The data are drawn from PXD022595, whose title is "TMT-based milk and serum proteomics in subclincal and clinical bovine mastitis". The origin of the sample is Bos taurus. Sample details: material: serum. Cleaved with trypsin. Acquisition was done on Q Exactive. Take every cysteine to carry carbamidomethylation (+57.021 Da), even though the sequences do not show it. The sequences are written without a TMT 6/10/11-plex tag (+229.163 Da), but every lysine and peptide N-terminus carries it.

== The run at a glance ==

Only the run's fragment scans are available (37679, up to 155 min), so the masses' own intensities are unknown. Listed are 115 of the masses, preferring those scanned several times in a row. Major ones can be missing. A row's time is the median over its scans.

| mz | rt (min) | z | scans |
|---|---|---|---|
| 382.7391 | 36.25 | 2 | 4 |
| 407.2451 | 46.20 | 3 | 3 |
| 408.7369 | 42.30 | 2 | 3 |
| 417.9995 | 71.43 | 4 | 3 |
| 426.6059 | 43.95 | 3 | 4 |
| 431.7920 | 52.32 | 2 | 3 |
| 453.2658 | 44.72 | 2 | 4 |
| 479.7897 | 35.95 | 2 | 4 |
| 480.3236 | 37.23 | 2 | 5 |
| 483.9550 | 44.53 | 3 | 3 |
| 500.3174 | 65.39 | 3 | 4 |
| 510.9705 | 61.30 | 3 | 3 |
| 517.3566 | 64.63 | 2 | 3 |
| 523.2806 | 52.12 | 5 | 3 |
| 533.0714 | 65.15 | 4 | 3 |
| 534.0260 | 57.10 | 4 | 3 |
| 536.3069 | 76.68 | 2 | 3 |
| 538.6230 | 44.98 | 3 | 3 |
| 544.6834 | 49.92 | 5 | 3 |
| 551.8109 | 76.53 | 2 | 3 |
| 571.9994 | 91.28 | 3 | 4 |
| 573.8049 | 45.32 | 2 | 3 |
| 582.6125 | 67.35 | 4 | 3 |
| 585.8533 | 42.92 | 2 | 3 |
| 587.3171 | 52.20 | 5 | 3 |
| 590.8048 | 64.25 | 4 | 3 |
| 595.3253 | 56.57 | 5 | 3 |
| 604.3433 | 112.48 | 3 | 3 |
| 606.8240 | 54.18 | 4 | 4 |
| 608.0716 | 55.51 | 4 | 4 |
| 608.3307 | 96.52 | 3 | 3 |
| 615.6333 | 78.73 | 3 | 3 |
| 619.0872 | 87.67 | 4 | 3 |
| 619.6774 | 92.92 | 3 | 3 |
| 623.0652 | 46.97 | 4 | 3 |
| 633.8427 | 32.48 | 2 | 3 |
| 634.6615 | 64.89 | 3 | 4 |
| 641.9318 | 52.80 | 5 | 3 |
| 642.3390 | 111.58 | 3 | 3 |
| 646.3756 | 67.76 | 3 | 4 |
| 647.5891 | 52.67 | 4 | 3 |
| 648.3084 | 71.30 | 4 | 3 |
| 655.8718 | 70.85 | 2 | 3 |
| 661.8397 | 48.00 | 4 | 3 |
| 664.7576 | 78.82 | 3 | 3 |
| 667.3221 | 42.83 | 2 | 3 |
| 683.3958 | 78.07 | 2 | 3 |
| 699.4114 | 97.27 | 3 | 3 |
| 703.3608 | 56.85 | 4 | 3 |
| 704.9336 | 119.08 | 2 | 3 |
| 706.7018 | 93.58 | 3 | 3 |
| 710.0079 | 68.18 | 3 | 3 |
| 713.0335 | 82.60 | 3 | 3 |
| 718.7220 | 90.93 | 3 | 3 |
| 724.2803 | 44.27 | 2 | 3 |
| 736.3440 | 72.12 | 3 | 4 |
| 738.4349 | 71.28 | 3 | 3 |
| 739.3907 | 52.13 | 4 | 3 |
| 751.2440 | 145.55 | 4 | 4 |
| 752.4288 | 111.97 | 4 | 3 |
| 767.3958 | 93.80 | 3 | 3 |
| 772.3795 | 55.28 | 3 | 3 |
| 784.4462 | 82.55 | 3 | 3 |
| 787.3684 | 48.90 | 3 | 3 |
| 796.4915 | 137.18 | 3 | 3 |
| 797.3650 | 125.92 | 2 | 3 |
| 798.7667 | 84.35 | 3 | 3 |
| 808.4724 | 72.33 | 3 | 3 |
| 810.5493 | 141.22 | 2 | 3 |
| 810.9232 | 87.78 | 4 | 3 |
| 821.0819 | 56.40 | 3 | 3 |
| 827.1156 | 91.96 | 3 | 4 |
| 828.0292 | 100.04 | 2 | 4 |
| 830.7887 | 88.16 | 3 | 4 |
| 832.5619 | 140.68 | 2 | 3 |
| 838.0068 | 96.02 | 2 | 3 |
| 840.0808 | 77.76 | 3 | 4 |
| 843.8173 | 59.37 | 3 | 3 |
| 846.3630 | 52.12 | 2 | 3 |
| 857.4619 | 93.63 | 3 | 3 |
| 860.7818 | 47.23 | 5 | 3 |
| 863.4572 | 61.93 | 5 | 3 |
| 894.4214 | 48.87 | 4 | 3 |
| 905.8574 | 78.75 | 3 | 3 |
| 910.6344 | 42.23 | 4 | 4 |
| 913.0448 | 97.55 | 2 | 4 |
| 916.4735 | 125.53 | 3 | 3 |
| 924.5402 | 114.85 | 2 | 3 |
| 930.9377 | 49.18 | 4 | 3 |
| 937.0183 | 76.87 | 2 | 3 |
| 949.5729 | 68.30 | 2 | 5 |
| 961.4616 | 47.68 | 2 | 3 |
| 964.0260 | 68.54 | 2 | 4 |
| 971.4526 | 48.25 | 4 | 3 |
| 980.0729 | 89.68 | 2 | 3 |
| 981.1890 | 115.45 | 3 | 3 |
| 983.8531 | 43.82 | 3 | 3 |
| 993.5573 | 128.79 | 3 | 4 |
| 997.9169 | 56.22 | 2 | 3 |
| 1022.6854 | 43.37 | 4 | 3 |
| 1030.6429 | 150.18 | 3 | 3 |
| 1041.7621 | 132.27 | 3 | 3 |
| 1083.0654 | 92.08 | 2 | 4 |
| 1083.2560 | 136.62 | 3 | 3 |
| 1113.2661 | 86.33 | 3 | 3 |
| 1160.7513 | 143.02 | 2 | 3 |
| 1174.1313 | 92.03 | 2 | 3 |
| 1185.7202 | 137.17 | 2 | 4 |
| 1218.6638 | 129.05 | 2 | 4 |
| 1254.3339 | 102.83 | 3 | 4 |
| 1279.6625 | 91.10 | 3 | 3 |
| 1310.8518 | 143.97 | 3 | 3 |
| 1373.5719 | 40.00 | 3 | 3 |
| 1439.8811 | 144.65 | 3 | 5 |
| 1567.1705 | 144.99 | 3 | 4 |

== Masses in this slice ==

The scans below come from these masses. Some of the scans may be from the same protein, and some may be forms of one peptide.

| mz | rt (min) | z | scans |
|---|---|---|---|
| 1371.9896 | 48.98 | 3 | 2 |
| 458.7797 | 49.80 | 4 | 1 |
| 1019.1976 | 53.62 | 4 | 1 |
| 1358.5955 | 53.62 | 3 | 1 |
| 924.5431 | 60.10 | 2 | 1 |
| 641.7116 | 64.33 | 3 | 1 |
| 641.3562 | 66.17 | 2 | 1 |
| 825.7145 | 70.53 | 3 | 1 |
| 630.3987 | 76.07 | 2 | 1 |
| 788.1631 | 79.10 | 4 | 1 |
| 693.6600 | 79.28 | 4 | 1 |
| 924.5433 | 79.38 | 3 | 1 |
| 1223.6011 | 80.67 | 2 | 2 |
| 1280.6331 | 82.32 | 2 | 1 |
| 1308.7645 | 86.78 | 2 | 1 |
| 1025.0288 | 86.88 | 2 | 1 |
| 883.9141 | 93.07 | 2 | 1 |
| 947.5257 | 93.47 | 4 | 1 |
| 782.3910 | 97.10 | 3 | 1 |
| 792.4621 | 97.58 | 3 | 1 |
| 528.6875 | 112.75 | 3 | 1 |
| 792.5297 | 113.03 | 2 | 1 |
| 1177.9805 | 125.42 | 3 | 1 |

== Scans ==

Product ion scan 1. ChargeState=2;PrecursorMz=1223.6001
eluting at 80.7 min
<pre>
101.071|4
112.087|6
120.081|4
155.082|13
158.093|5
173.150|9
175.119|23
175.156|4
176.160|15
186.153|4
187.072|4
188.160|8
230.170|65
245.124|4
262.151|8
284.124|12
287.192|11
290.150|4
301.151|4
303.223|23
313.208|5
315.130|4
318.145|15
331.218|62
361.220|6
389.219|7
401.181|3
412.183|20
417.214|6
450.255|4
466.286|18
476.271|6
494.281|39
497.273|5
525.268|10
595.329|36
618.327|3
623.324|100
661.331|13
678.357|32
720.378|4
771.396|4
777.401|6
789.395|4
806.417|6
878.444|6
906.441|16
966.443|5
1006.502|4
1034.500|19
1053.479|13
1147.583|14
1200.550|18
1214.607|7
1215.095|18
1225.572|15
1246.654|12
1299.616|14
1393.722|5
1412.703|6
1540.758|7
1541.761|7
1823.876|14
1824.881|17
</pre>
Peak identities:
175.119: y1
262.151: y2
361.220: y3
678.357: y6
806.417: y7
966.443: y8
1053.479: y9
1200.550: y10
1299.616: y11
1412.703: y12
1540.758: y13
1823.876: y16
331.218: b1
494.281: b2
623.324: b3
720.378: b4
777.401: b5
906.441: b6
1034.500: b7
1147.583: b8
1246.654: b9
1393.722: b10
158.093: y1-NH3
245.124: y2-NH3
661.331: y6-NH3
789.395: y7-NH3
476.271: b2-H2O
303.223: a1
466.286: a2
595.329: a3
878.444: a6
1006.502: a7
1215.095: prec-NH3++
155.082: internal-PG
187.072: internal-GE
284.124: internal-EPG
315.130: internal-GEQ
318.145: internal-PGY
412.183: internal-PGEQ
417.214: internal-PGYV
525.268: internal-PGEQI
101.071: immonium Q
112.087: immonium R-NH3
120.081: immonium F
230.170: whole tag
1541.761: y13 M+1
1824.881: y16 M+1
Suggested sequence: TYEPGEQIVFSCQPGYVSR
Chance of being right: 99%
Protein: Beta-2-glycoprotein 1 (APOH, P17690)

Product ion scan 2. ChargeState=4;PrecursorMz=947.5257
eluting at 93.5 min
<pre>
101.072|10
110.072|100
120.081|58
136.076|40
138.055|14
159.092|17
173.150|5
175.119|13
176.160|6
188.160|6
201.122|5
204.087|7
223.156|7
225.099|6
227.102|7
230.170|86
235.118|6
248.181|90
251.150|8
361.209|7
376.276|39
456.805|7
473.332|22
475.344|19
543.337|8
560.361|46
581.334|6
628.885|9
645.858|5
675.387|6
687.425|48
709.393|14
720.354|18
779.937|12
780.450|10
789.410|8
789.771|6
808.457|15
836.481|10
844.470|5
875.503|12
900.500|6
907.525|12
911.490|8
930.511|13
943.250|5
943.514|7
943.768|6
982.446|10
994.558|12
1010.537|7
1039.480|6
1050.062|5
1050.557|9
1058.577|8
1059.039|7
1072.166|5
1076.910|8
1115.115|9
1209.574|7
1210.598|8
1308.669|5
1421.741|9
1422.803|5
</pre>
Peak identities:
376.276: y1
560.361: y3
675.387: y4
780.450: y9++
930.511: y12++
1058.577: y14++
1115.115: y15++
581.334: b3
709.393: b4
808.457: b5
907.525: b6
994.558: b7
779.937: b13++
836.481: b14++
900.500: b15++
1050.557: b18++
223.156: y2-H2O++
543.337: y3-NH3
628.885: y7-H2O++
1050.062: y14-NH3++
201.122: internal-TV
251.150: internal-LH
101.072: immonium Q
110.072: immonium H
120.081: immonium F
159.092: immonium W
230.170: whole tag
Suggested sequence: GFFQVVSGGTVLHLQQGDQVWIEKDPSK
Chance of being right: 99%
Protein: Complement C1q subcomponent subunit A (C1QA, Q5E9E3)

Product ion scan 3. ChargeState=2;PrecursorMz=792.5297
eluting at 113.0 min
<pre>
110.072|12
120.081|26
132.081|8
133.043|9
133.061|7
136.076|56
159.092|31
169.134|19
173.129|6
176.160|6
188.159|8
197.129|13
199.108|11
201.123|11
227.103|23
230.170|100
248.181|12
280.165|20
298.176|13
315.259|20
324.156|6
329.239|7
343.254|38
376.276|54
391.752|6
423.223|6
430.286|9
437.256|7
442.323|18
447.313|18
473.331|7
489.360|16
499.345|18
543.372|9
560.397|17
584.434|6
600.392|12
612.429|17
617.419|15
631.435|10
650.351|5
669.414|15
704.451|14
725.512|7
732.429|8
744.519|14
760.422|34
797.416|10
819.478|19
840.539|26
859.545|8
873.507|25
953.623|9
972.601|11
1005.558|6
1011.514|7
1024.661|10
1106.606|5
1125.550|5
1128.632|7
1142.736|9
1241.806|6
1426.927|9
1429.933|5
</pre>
Peak identities:
376.276: y1
447.313: y2
560.397: y3
631.435: y4
744.519: y5
859.545: y6
1142.736: y9
1241.806: y10
343.254: b1
442.323: b2
499.345: b3
612.429: b4
725.512: b5
840.539: b6
953.623: b7
1024.661: b8
430.286: y2-NH3
543.372: y3-NH3
315.259: a1
584.434: a4
230.170: whole tag
Suggested sequence: LVGLLDLALAK
Chance of being right: 99%
Protein: Alpha-amylase (AMY2A, Q3MHH8)

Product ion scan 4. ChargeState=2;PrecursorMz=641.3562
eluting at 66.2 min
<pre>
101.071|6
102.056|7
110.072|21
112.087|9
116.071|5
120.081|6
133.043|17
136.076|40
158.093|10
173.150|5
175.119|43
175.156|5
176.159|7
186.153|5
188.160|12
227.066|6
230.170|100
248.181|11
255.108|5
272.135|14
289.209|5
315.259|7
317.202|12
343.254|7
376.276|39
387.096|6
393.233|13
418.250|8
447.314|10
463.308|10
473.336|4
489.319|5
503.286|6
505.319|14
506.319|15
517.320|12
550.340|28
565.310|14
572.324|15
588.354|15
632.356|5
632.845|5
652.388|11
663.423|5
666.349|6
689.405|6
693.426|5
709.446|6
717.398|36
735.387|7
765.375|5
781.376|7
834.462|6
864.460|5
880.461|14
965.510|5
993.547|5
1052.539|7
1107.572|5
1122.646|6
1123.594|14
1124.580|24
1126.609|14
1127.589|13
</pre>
Peak identities:
175.119: y1
565.310: y4
864.460: y7
965.510: y8
317.202: b1
418.250: b2
517.320: b3
588.354: b4
717.398: b5
880.461: b6
993.547: b7
158.093: y1-NH3
272.135: y2-NH3
289.209: a1
489.319: a3
689.405: a5
632.356: prec-H2O++
632.845: prec-NH3++
102.056: immonium E
112.087: immonium R-NH3
136.076: immonium Y
230.170: whole tag
Suggested sequence: STVAEYLNR
Chance of being right: 99%
Protein: Alpha-amylase (AMY2A, Q3MHH8)

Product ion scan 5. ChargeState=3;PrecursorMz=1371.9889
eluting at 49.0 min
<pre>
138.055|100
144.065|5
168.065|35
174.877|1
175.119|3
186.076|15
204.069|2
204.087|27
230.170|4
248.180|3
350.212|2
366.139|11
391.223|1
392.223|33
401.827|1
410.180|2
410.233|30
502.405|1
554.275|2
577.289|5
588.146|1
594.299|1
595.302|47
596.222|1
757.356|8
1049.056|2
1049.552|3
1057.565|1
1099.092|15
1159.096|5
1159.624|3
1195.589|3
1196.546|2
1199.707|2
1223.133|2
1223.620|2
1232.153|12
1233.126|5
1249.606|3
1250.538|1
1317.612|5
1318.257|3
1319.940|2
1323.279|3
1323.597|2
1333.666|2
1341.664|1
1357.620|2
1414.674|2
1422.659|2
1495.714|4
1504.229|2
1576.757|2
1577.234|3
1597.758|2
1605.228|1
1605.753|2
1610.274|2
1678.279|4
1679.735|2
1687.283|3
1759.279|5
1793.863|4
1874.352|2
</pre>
Peak identities: none
Suggested sequence: unidentified

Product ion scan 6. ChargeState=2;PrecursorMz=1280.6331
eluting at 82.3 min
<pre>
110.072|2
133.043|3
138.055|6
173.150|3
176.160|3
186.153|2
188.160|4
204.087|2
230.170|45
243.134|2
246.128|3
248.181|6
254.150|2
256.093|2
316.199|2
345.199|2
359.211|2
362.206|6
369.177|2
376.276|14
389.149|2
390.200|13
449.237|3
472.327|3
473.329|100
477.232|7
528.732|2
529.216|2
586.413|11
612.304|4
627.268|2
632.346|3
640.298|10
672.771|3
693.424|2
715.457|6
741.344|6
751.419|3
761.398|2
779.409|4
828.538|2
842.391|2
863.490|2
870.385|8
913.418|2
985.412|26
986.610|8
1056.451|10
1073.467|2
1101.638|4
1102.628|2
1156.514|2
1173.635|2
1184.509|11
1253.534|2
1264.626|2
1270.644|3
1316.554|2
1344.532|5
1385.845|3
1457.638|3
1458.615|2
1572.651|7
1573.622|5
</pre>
Peak identities:
376.276: y1
473.329: y2
586.413: y3
715.457: y4
828.538: y5
986.610: y7
1101.638: y8
390.200: b1
477.232: b2
640.298: b3
741.344: b4
870.385: b5
985.412: b6
1056.451: b7
1184.509: b8
1344.532: b9
1572.651: b11
362.206: a1
449.237: a2
612.304: a3
842.391: a5
1156.514: a8
1316.554: a9
243.134: internal-IE
389.149: internal-CID
133.043: immonium C(cam)
230.170: whole tag
Suggested sequence: CSYTEDAQCIDGTIEIPK as its M+2 isotope
Chance of being right: 99%
Protein: Beta-2-glycoprotein 1 (APOH, P17690)

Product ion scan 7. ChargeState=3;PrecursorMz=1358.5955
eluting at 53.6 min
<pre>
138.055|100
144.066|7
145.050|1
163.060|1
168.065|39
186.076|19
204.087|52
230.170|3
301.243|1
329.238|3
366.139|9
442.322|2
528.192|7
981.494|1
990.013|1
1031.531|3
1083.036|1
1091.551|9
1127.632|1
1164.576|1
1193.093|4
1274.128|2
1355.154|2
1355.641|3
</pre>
Peak identities:
329.238: b1
442.322: b2
1127.632: b8
301.243: a1
138.055: oxonium HexNAc fragment
144.066: oxonium HexNAc fragment
168.065: oxonium HexNAc-2H2O
186.076: oxonium HexNAc-H2O
204.087: oxonium HexNAc
366.139: oxonium HexHexNAc
528.192: oxonium Hex2HexNAc
990.013: Y0++
1091.551: Y1++
1164.576: Y1+Fuc++
1193.093: Y2++
1274.128: Y3++
1355.154: Y4++
230.170: whole tag
Suggested sequence: VITNQENVYQN[+2092.7452]NTGR as its M+2 isotope
Chance of being right: 90%
Protein: Complement C1q subcomponent subunit A (C1QA, Q5E9E3)

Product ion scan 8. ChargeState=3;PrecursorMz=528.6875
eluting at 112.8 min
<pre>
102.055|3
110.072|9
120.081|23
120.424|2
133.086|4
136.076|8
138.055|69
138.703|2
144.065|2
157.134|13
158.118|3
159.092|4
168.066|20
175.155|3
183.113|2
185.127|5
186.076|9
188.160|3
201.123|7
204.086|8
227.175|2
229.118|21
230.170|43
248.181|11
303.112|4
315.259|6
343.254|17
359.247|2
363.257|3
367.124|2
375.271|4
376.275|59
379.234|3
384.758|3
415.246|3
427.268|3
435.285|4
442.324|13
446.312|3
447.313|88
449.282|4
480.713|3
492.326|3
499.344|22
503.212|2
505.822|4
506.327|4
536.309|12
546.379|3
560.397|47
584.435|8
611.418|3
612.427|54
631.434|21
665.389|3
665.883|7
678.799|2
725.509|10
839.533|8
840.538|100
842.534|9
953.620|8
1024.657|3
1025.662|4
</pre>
The same neutral mass as scan 3, at another charge and at about the same time. The peaks in common include that scan's b5, b6, b7, b8, y1, y2, y3 and y4.
Peak identities:
376.275: y1
447.313: y2
560.397: y3
631.434: y4
343.254: b1
442.324: b2
499.344: b3
612.427: b4
725.509: b5
840.538: b6
953.620: b7
1024.657: b8
359.247: y1-NH3
315.259: a1
584.435: a4
157.134: internal-LA-CO
185.127: internal-LA
201.123: internal-LD-CO
227.175: internal-LL
229.118: internal-LD
230.170: whole tag
1025.662: b8 M+1
Suggested sequence: LVGLLDLALAK
Chance of being right: 99%
Protein: Alpha-amylase (AMY2A, Q3MHH8)

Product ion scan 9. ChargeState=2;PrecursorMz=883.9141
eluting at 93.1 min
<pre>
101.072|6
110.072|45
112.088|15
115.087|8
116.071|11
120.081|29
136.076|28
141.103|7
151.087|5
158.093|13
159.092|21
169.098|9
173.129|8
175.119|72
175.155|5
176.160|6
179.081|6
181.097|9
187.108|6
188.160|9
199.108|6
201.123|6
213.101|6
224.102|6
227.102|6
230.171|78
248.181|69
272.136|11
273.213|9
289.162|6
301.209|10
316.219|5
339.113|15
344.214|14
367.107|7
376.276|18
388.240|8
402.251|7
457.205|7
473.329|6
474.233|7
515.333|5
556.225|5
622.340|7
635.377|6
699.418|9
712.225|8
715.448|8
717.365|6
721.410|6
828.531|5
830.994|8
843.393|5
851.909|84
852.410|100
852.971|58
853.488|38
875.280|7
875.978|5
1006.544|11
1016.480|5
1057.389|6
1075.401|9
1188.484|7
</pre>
Peak identities:
175.119: y1
289.162: y2
344.214: b1
1016.480: b7
158.093: y1-NH3
272.136: y2-NH3
316.219: a1
112.088: immonium R-NH3
120.081: immonium F
159.092: immonium W
230.171: whole tag
Suggested sequence: NWGEGWGFMPSNR
Chance of being right: 90%
Protein: a variant or close relative of Alpha-amylase (AMY2A, Q3MHH8)

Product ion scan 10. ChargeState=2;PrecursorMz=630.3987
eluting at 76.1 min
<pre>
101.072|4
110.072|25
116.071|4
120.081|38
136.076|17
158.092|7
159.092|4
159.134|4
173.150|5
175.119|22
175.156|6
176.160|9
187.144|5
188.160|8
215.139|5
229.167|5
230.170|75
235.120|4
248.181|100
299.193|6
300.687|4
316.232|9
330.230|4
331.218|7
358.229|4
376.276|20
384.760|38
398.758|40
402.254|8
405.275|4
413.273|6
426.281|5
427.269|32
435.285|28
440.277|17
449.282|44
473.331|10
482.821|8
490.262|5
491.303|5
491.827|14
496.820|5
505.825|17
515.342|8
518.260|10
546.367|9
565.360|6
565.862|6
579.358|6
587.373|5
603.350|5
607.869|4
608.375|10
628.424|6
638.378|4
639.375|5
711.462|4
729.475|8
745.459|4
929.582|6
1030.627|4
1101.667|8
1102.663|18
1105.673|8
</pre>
Peak identities:
175.119: y1
745.459: y7
331.218: b1
402.254: b2
515.342: b3
628.424: b4
729.475: b5
929.582: b7
158.092: y1-NH3
711.462: b5-H2O
230.170: whole tag
Suggested sequence: TAILTISGVR
Chance of being right: 90%
Protein: Ig-like domain-containing protein (A0ABI0P604)

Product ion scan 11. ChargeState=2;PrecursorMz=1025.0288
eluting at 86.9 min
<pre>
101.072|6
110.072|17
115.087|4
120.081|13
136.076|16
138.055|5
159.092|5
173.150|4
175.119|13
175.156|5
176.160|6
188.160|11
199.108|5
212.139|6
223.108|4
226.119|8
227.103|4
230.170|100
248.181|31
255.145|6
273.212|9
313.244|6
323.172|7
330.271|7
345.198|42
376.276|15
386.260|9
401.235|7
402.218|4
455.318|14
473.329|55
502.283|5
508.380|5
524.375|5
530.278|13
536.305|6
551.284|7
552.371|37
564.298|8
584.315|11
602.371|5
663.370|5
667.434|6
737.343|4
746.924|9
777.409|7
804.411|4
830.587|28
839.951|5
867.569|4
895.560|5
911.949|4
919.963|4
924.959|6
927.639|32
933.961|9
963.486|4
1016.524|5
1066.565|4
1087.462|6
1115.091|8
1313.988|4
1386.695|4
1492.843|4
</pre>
Peak identities:
175.119: y1
584.315: y6
1386.695: y12
401.235: b2
564.298: b3
663.370: b4
777.409: b5
963.486: b6
255.145: y2-NH3
536.305: a3
1016.524: prec-NH3++
101.072: immonium Q
120.081: immonium F
136.076: immonium Y
159.092: immonium W
230.170: whole tag
Suggested sequence: GNYVNWFQQVPGSAPR
Chance of being right: 40%

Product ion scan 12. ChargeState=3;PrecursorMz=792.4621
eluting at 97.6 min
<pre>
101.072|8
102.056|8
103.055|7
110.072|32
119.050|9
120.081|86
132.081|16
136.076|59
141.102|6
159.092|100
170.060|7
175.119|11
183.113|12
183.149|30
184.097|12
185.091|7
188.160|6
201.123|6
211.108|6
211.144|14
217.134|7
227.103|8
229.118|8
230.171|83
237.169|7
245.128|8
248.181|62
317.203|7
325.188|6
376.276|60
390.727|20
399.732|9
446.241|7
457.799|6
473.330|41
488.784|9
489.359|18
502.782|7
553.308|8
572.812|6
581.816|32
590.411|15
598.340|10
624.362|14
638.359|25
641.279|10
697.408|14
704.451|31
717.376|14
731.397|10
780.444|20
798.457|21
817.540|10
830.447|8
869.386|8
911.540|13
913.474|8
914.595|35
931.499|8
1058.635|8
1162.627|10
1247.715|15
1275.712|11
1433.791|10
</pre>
Peak identities:
376.276: y1
489.359: y2
590.411: y3
704.451: y4
817.540: y5
914.595: y6
457.799: y6++
446.241: b5++
502.782: b6++
553.308: b7++
1162.627: b8
581.816: b8++
1275.712: b9
638.359: b9++
731.397: b10++
572.812: b8-H2O++
1247.715: a9
183.149: internal-PL-CO
211.144: internal-PL
325.188: internal-PIN
120.081: immonium F
159.092: immonium W
230.171: whole tag
Suggested sequence: RFTCPLTGLWPINTLK
Chance of being right: 99%
Protein: Beta-2-glycoprotein 1 (APOH, P17690)

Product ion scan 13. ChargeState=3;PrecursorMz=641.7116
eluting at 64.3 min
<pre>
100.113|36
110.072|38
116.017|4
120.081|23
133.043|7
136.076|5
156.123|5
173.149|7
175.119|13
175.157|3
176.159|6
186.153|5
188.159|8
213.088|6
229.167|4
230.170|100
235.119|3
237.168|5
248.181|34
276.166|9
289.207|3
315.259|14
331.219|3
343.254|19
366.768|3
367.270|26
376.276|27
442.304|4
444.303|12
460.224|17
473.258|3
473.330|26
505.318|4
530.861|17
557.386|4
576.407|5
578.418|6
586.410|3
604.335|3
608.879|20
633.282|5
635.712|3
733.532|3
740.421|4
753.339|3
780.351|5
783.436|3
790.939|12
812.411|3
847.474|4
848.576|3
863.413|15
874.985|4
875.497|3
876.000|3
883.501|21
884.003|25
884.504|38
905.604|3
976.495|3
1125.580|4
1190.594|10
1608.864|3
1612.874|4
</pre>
Peak identities:
376.276: y1
733.532: y2
367.270: y2++
530.861: y5++
740.421: y9++
790.939: y10++
343.254: b1
444.303: b2
604.335: b3
863.413: b6
976.495: b7
1190.594: b9
315.259: a1
635.712: prec-H2O+++
133.043: immonium C(cam)
230.170: whole tag
Suggested sequence: ITCSGDLVDKK
Chance of being right: 75%

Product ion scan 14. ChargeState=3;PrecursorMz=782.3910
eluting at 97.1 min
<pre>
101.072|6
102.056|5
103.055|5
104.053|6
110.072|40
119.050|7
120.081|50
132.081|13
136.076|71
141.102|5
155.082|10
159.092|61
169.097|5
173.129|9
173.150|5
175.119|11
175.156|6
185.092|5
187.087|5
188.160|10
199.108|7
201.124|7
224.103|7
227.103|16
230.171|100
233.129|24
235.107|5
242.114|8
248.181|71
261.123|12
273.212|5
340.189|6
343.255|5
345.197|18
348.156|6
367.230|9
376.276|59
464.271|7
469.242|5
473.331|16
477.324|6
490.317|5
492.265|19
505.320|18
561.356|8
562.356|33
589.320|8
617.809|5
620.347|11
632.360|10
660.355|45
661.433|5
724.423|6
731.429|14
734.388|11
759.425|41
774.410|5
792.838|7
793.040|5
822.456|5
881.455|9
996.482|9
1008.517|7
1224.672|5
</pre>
Peak identities:
376.276: y1
505.320: y2
620.347: y3
734.388: y4
881.455: y5
996.482: y6
345.197: b1
492.265: b2
589.320: b3
660.355: b4
759.425: b5
464.271: a2
632.360: a4
731.429: a5
141.102: internal-PA-CO
169.097: internal-PA
233.129: internal-PY-CO
261.123: internal-PY
348.156: internal-PYS
102.056: immonium E
120.081: immonium F
136.076: immonium Y
159.092: immonium W
230.171: whole tag
Suggested sequence: DFPAVPYSGWDFNDEK
Chance of being right: 99%
Protein: Alpha-amylase (AMY2A, Q3MHH8)

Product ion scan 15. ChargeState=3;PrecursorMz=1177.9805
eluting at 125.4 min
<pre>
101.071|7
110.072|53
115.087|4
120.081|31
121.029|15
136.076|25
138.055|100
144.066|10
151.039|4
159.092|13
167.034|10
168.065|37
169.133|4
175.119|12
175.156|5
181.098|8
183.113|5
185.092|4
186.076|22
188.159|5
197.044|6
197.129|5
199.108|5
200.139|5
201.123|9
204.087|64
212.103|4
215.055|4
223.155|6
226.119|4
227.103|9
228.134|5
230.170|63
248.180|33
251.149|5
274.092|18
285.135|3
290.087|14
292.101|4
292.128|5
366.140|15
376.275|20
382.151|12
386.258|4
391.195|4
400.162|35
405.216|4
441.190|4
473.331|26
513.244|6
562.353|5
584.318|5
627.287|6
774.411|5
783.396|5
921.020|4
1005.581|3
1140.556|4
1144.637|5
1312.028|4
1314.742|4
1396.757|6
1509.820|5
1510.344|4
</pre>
Peak identities: none
Suggested sequence: unknown

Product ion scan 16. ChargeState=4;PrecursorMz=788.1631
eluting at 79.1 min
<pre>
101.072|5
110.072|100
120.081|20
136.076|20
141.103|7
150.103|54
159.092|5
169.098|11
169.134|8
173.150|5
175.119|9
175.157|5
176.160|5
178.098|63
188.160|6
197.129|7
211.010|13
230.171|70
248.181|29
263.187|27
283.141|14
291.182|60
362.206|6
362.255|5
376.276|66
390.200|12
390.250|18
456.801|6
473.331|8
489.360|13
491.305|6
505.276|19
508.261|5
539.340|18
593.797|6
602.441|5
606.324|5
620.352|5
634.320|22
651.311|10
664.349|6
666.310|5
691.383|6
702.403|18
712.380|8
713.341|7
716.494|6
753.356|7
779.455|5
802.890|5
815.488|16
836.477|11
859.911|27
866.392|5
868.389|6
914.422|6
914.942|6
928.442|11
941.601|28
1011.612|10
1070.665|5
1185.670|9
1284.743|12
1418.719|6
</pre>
Peak identities:
376.276: y1
539.340: y2
702.403: y3
815.488: y4
1011.612: y6
390.200: b1
634.320: b3
593.797: b8++
651.311: b9++
753.356: b11++
802.890: b12++
859.911: b13++
928.442: b14++
713.341: b17+++
362.206: a1
606.324: a3
283.141: internal-PAN
110.072: immonium H
120.081: immonium F
136.076: immonium Y
230.171: whole tag
Suggested sequence: CPFPSRPDN[+0.9840]GFVNHPANPVLYYK as its M+1 isotope
Chance of being right: 90%
Protein: Beta-2-glycoprotein 1 (APOH, P17690)

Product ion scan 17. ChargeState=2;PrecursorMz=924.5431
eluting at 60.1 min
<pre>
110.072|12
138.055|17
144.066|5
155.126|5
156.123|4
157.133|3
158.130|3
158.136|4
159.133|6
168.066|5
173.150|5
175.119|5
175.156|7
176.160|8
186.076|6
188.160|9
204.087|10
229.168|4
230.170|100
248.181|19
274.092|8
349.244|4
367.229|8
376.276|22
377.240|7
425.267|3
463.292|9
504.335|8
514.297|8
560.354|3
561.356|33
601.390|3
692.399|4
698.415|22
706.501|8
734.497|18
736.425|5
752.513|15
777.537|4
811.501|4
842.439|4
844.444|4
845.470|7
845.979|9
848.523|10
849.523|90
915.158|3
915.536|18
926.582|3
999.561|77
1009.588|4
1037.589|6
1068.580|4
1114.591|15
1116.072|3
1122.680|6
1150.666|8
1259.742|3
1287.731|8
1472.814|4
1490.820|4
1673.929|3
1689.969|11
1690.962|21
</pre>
Peak identities:
376.276: y1
504.335: y2
561.356: y3
698.415: y4
811.501: y5
999.561: y7
1114.591: y8
736.425: y9++
377.240: b1
734.497: b2
849.523: b3
1037.589: b5
1150.666: b6
1287.731: b7
1472.814: b9
349.244: a1
706.501: a2
1009.588: a5
1122.680: a6
1259.742: a7
915.536: prec-H2O++
110.072: immonium H
230.170: whole tag
Suggested sequence: FKN[+0.9840]GMLHGQK
Chance of being right: 99%
Protein: Beta-2-glycoprotein 1 (APOH, P17690)

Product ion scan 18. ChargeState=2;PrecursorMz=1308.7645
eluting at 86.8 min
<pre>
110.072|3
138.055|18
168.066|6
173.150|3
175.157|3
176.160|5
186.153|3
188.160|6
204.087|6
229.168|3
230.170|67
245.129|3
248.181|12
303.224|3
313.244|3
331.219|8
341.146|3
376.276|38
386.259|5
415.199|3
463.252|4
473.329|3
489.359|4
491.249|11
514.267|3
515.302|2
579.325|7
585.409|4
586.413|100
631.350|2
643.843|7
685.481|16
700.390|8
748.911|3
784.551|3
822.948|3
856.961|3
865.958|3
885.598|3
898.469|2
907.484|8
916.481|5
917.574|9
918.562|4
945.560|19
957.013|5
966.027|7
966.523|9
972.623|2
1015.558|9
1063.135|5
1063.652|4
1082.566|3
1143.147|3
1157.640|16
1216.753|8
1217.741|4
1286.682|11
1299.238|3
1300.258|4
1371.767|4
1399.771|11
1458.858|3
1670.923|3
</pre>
Peak identities:
376.276: y1
489.359: y2
586.413: y3
685.481: y4
784.551: y5
885.598: y6
972.623: y7
1216.753: y9
1458.858: y11
1063.135: y15++
1143.147: y16++
331.219: b1
491.249: b2
945.560: b4
1157.640: b6
1286.682: b7
1399.771: b8
700.390: b8++
748.911: b9++
865.958: b11++
916.481: b12++
966.027: b13++
1015.558: b14++
856.961: b11-H2O++
907.484: b12-H2O++
957.013: b13-H2O++
303.224: a1
463.252: a2
1371.767: a8
1299.238: prec-H2O++
245.129: internal-PF
230.170: whole tag
966.523: b13++ M+1
Suggested sequence: TCPKPDELPFSTVVPLK as its M+1 isotope
Chance of being right: 99%
Protein: Beta-2-glycoprotein 1 (APOH, P17690)

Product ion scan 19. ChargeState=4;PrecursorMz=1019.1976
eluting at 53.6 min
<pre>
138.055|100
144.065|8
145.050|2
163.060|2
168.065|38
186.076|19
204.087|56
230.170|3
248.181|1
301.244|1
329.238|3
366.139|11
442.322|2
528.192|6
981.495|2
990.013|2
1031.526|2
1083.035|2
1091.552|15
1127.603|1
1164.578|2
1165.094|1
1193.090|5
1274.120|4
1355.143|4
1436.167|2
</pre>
Peak identities: none
Suggested sequence: no confident match

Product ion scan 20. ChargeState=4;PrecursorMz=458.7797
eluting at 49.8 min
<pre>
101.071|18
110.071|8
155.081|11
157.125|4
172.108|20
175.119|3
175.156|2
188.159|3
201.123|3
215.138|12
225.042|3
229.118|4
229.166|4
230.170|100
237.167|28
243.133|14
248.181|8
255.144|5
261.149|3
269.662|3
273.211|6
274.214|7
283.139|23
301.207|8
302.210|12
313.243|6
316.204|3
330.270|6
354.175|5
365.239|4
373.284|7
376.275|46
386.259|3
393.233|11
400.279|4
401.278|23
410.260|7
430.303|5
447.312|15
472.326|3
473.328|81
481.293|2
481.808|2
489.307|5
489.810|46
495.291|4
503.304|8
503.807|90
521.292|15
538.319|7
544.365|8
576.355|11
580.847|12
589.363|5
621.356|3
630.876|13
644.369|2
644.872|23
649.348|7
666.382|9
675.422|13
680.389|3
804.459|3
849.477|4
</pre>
Peak identities:
376.275: y1
473.328: y2
237.167: y2++
544.365: y3
393.233: b1
521.292: b2
649.348: b3
503.807: b4++
580.847: b6++
644.872: b7++
680.389: b8++
495.291: b4-NH3++
365.239: a1
621.356: a3
155.081: internal-PG
283.139: internal-PGQ
354.175: internal-PGQA
101.071: immonium Q
230.170: whole tag
Suggested sequence: YQQKPGQAPK
Chance of being right: 99%
Protein: Ig-like domain-containing protein (A0ABI0P604)

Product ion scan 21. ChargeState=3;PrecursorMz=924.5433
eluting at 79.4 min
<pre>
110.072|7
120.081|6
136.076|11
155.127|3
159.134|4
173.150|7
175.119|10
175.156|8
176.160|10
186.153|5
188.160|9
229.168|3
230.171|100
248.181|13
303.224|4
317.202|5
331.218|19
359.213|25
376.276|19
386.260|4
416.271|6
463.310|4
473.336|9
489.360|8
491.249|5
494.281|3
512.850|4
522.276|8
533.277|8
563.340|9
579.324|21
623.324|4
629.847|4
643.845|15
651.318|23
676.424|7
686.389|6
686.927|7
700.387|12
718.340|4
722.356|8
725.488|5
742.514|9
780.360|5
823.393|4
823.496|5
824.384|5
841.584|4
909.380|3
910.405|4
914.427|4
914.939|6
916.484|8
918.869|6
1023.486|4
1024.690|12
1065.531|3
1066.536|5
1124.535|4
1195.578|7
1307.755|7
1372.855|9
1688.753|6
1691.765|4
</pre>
Peak identities:
175.119: y1
742.514: y4
841.584: y5
1372.855: y10
686.927: y10++
331.218: b1
491.249: b2
579.324: b6++
643.845: b7++
700.387: b8++
916.484: b12++
725.488: y4-NH3
303.224: a1
918.869: prec-NH3+++
120.081: immonium F
230.171: whole tag
Suggested sequence: TCPKPDELPFSTVVPLKR
Chance of being right: 99%
Protein: Beta-2-glycoprotein 1 (APOH, P17690)

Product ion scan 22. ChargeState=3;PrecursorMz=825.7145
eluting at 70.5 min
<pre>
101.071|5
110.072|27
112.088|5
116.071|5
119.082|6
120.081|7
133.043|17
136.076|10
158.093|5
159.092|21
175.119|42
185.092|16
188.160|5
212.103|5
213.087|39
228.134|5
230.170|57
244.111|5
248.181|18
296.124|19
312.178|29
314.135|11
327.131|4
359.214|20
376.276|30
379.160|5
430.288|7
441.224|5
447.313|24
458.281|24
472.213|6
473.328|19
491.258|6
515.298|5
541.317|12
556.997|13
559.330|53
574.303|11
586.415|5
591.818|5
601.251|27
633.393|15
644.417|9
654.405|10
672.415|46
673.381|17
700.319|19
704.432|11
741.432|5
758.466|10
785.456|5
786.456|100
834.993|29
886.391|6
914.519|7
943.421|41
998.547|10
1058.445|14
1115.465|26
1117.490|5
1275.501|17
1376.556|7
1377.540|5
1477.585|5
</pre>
Peak identities:
175.119: y1
312.178: y2
441.224: y3
601.251: y4
700.319: y5
886.391: y6
943.421: y7
472.213: y7++
1058.445: y8
1115.465: y9
1275.501: y10
1376.556: y11
1477.585: y12
359.214: b1
458.281: b2
559.330: b3
672.415: b4
786.456: b5
998.547: b7
158.093: y1-NH3
541.317: b3-H2O
654.405: b4-H2O
430.288: a2
644.417: a4
758.466: a5
185.092: internal-PD-CO
212.103: internal-NP
213.087: internal-PD
228.134: internal-IN
296.124: internal-PDT-H2O
314.135: internal-PDT
327.131: internal-NPD
110.072: immonium H
112.088: immonium R-NH3
133.043: immonium C(cam)
159.092: immonium W
230.170: whole tag
Suggested sequence: EVTINPDTTCGN[+0.9840]GWVCEHR
Chance of being right: 99%
Protein: Alpha-amylase (AMY2A, Q3MHH8)

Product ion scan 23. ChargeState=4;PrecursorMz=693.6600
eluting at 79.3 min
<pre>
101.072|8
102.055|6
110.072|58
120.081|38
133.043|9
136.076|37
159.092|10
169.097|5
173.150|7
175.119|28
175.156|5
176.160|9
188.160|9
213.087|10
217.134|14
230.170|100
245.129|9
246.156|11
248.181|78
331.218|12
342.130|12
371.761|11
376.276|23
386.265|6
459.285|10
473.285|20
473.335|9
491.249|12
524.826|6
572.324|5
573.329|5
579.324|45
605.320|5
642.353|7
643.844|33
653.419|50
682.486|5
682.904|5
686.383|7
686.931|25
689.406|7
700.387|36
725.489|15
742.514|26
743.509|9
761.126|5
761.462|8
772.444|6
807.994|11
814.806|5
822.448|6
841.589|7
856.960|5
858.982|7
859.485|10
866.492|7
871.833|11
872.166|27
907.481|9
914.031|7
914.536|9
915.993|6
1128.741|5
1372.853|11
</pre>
Same neutral mass as scan 21, at another charge and at about the same time. The peaks in common include that scan's b6++, b7++, b8++, y1, y4, y5, y10 and y10++.
Peak identities:
175.119: y1
742.514: y4
371.761: y4++
841.589: y5
1128.741: y8
1372.853: y10
686.931: y10++
807.994: y12++
914.031: y14++
761.126: y16+++
331.218: b1
491.249: b2
473.285: b4++
579.324: b6++
643.844: b7++
700.387: b8++
822.448: b10++
725.489: y4-NH3
856.960: b11-H2O++
907.481: b12-H2O++
689.406: prec-NH3++++
213.087: internal-PD
217.134: internal-PF-CO
245.129: internal-PF
342.130: internal-PDE
102.055: immonium E
120.081: immonium F
133.043: immonium C(cam)
230.170: whole tag
761.462: y16+++ M+1
914.536: y14++ M+1
Suggested sequence: TCPKPDELPFSTVVPLKR
Chance of being right: 99%
Protein: Beta-2-glycoprotein 1 (APOH, P17690)

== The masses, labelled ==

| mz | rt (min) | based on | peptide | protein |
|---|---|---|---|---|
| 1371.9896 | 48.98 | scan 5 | no label | - |
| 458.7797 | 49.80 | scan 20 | YQQKPGQAPK | Ig-like domain-containing protein (A0ABI0P604) |
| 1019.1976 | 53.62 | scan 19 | no label | - |
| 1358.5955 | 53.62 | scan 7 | VITNQENVYQN[+2092.7452]NTGR as its M+2 isotope | C1QA |
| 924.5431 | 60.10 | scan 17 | FKN[+0.9840]GMLHGQK | APOH |
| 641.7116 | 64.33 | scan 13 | ITCSGDLVDKK (uncertain) | - |
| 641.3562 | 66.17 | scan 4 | STVAEYLNR | AMY2A |
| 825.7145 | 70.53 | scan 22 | EVTINPDTTCGN[+0.9840]GWVCEHR | AMY2A |
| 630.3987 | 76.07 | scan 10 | TAILTISGVR | Ig-like domain-containing protein (A0ABI0P604) |
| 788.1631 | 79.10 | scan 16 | CPFPSRPDN[+0.9840]GFVNHPANPVLYYK as its M+1 isotope | APOH |
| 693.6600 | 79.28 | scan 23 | TCPKPDELPFSTVVPLKR | APOH |
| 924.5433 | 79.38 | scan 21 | TCPKPDELPFSTVVPLKR | APOH |
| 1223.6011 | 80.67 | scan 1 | TYEPGEQIVFSCQPGYVSR | APOH |
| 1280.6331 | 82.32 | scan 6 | CSYTEDAQCIDGTIEIPK as its M+2 isotope | APOH |
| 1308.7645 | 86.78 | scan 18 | TCPKPDELPFSTVVPLK as its M+1 isotope | APOH |
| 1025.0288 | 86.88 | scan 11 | GNYVNWFQQVPGSAPR (only a guess) | - |
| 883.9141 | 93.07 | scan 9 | NWGEGWGFMPSNR | a variant or close relative of AMY2A |
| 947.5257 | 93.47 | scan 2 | GFFQVVSGGTVLHLQQGDQVWIEKDPSK | C1QA |
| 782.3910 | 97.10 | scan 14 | DFPAVPYSGWDFNDEK | AMY2A |
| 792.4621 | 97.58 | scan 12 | RFTCPLTGLWPINTLK | APOH |
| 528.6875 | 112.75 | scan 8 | LVGLLDLALAK | AMY2A |
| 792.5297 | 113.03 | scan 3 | LVGLLDLALAK | AMY2A |
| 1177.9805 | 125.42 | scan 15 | no label | - |

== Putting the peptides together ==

- Scans 1, 6, 12, 16, 17, 18, 21 and 23: 7 peptides of Beta-2-glycoprotein 1 (APOH, P17690). These scans cover residues 22-58, 63-78, 205-227, 286-295 and 307-324 of its 345 residues.
- Scans 2 and 7: 2 peptides of Complement C1q subcomponent subunit A (C1QA, Q5E9E3). These scans cover residues 136-150 and 195-222 of its 244 residues.
- Scans 3, 4, 8, 9, 14 and 22: 5 peptides of Alpha-amylase (AMY2A, Q3MHH8) or of its close relatives.
- Scans 10 and 20: 2 peptides of Ig-like domain-containing protein (A0ABI0P604). These scans cover residues 54-63 and 88-97 of its 128 residues.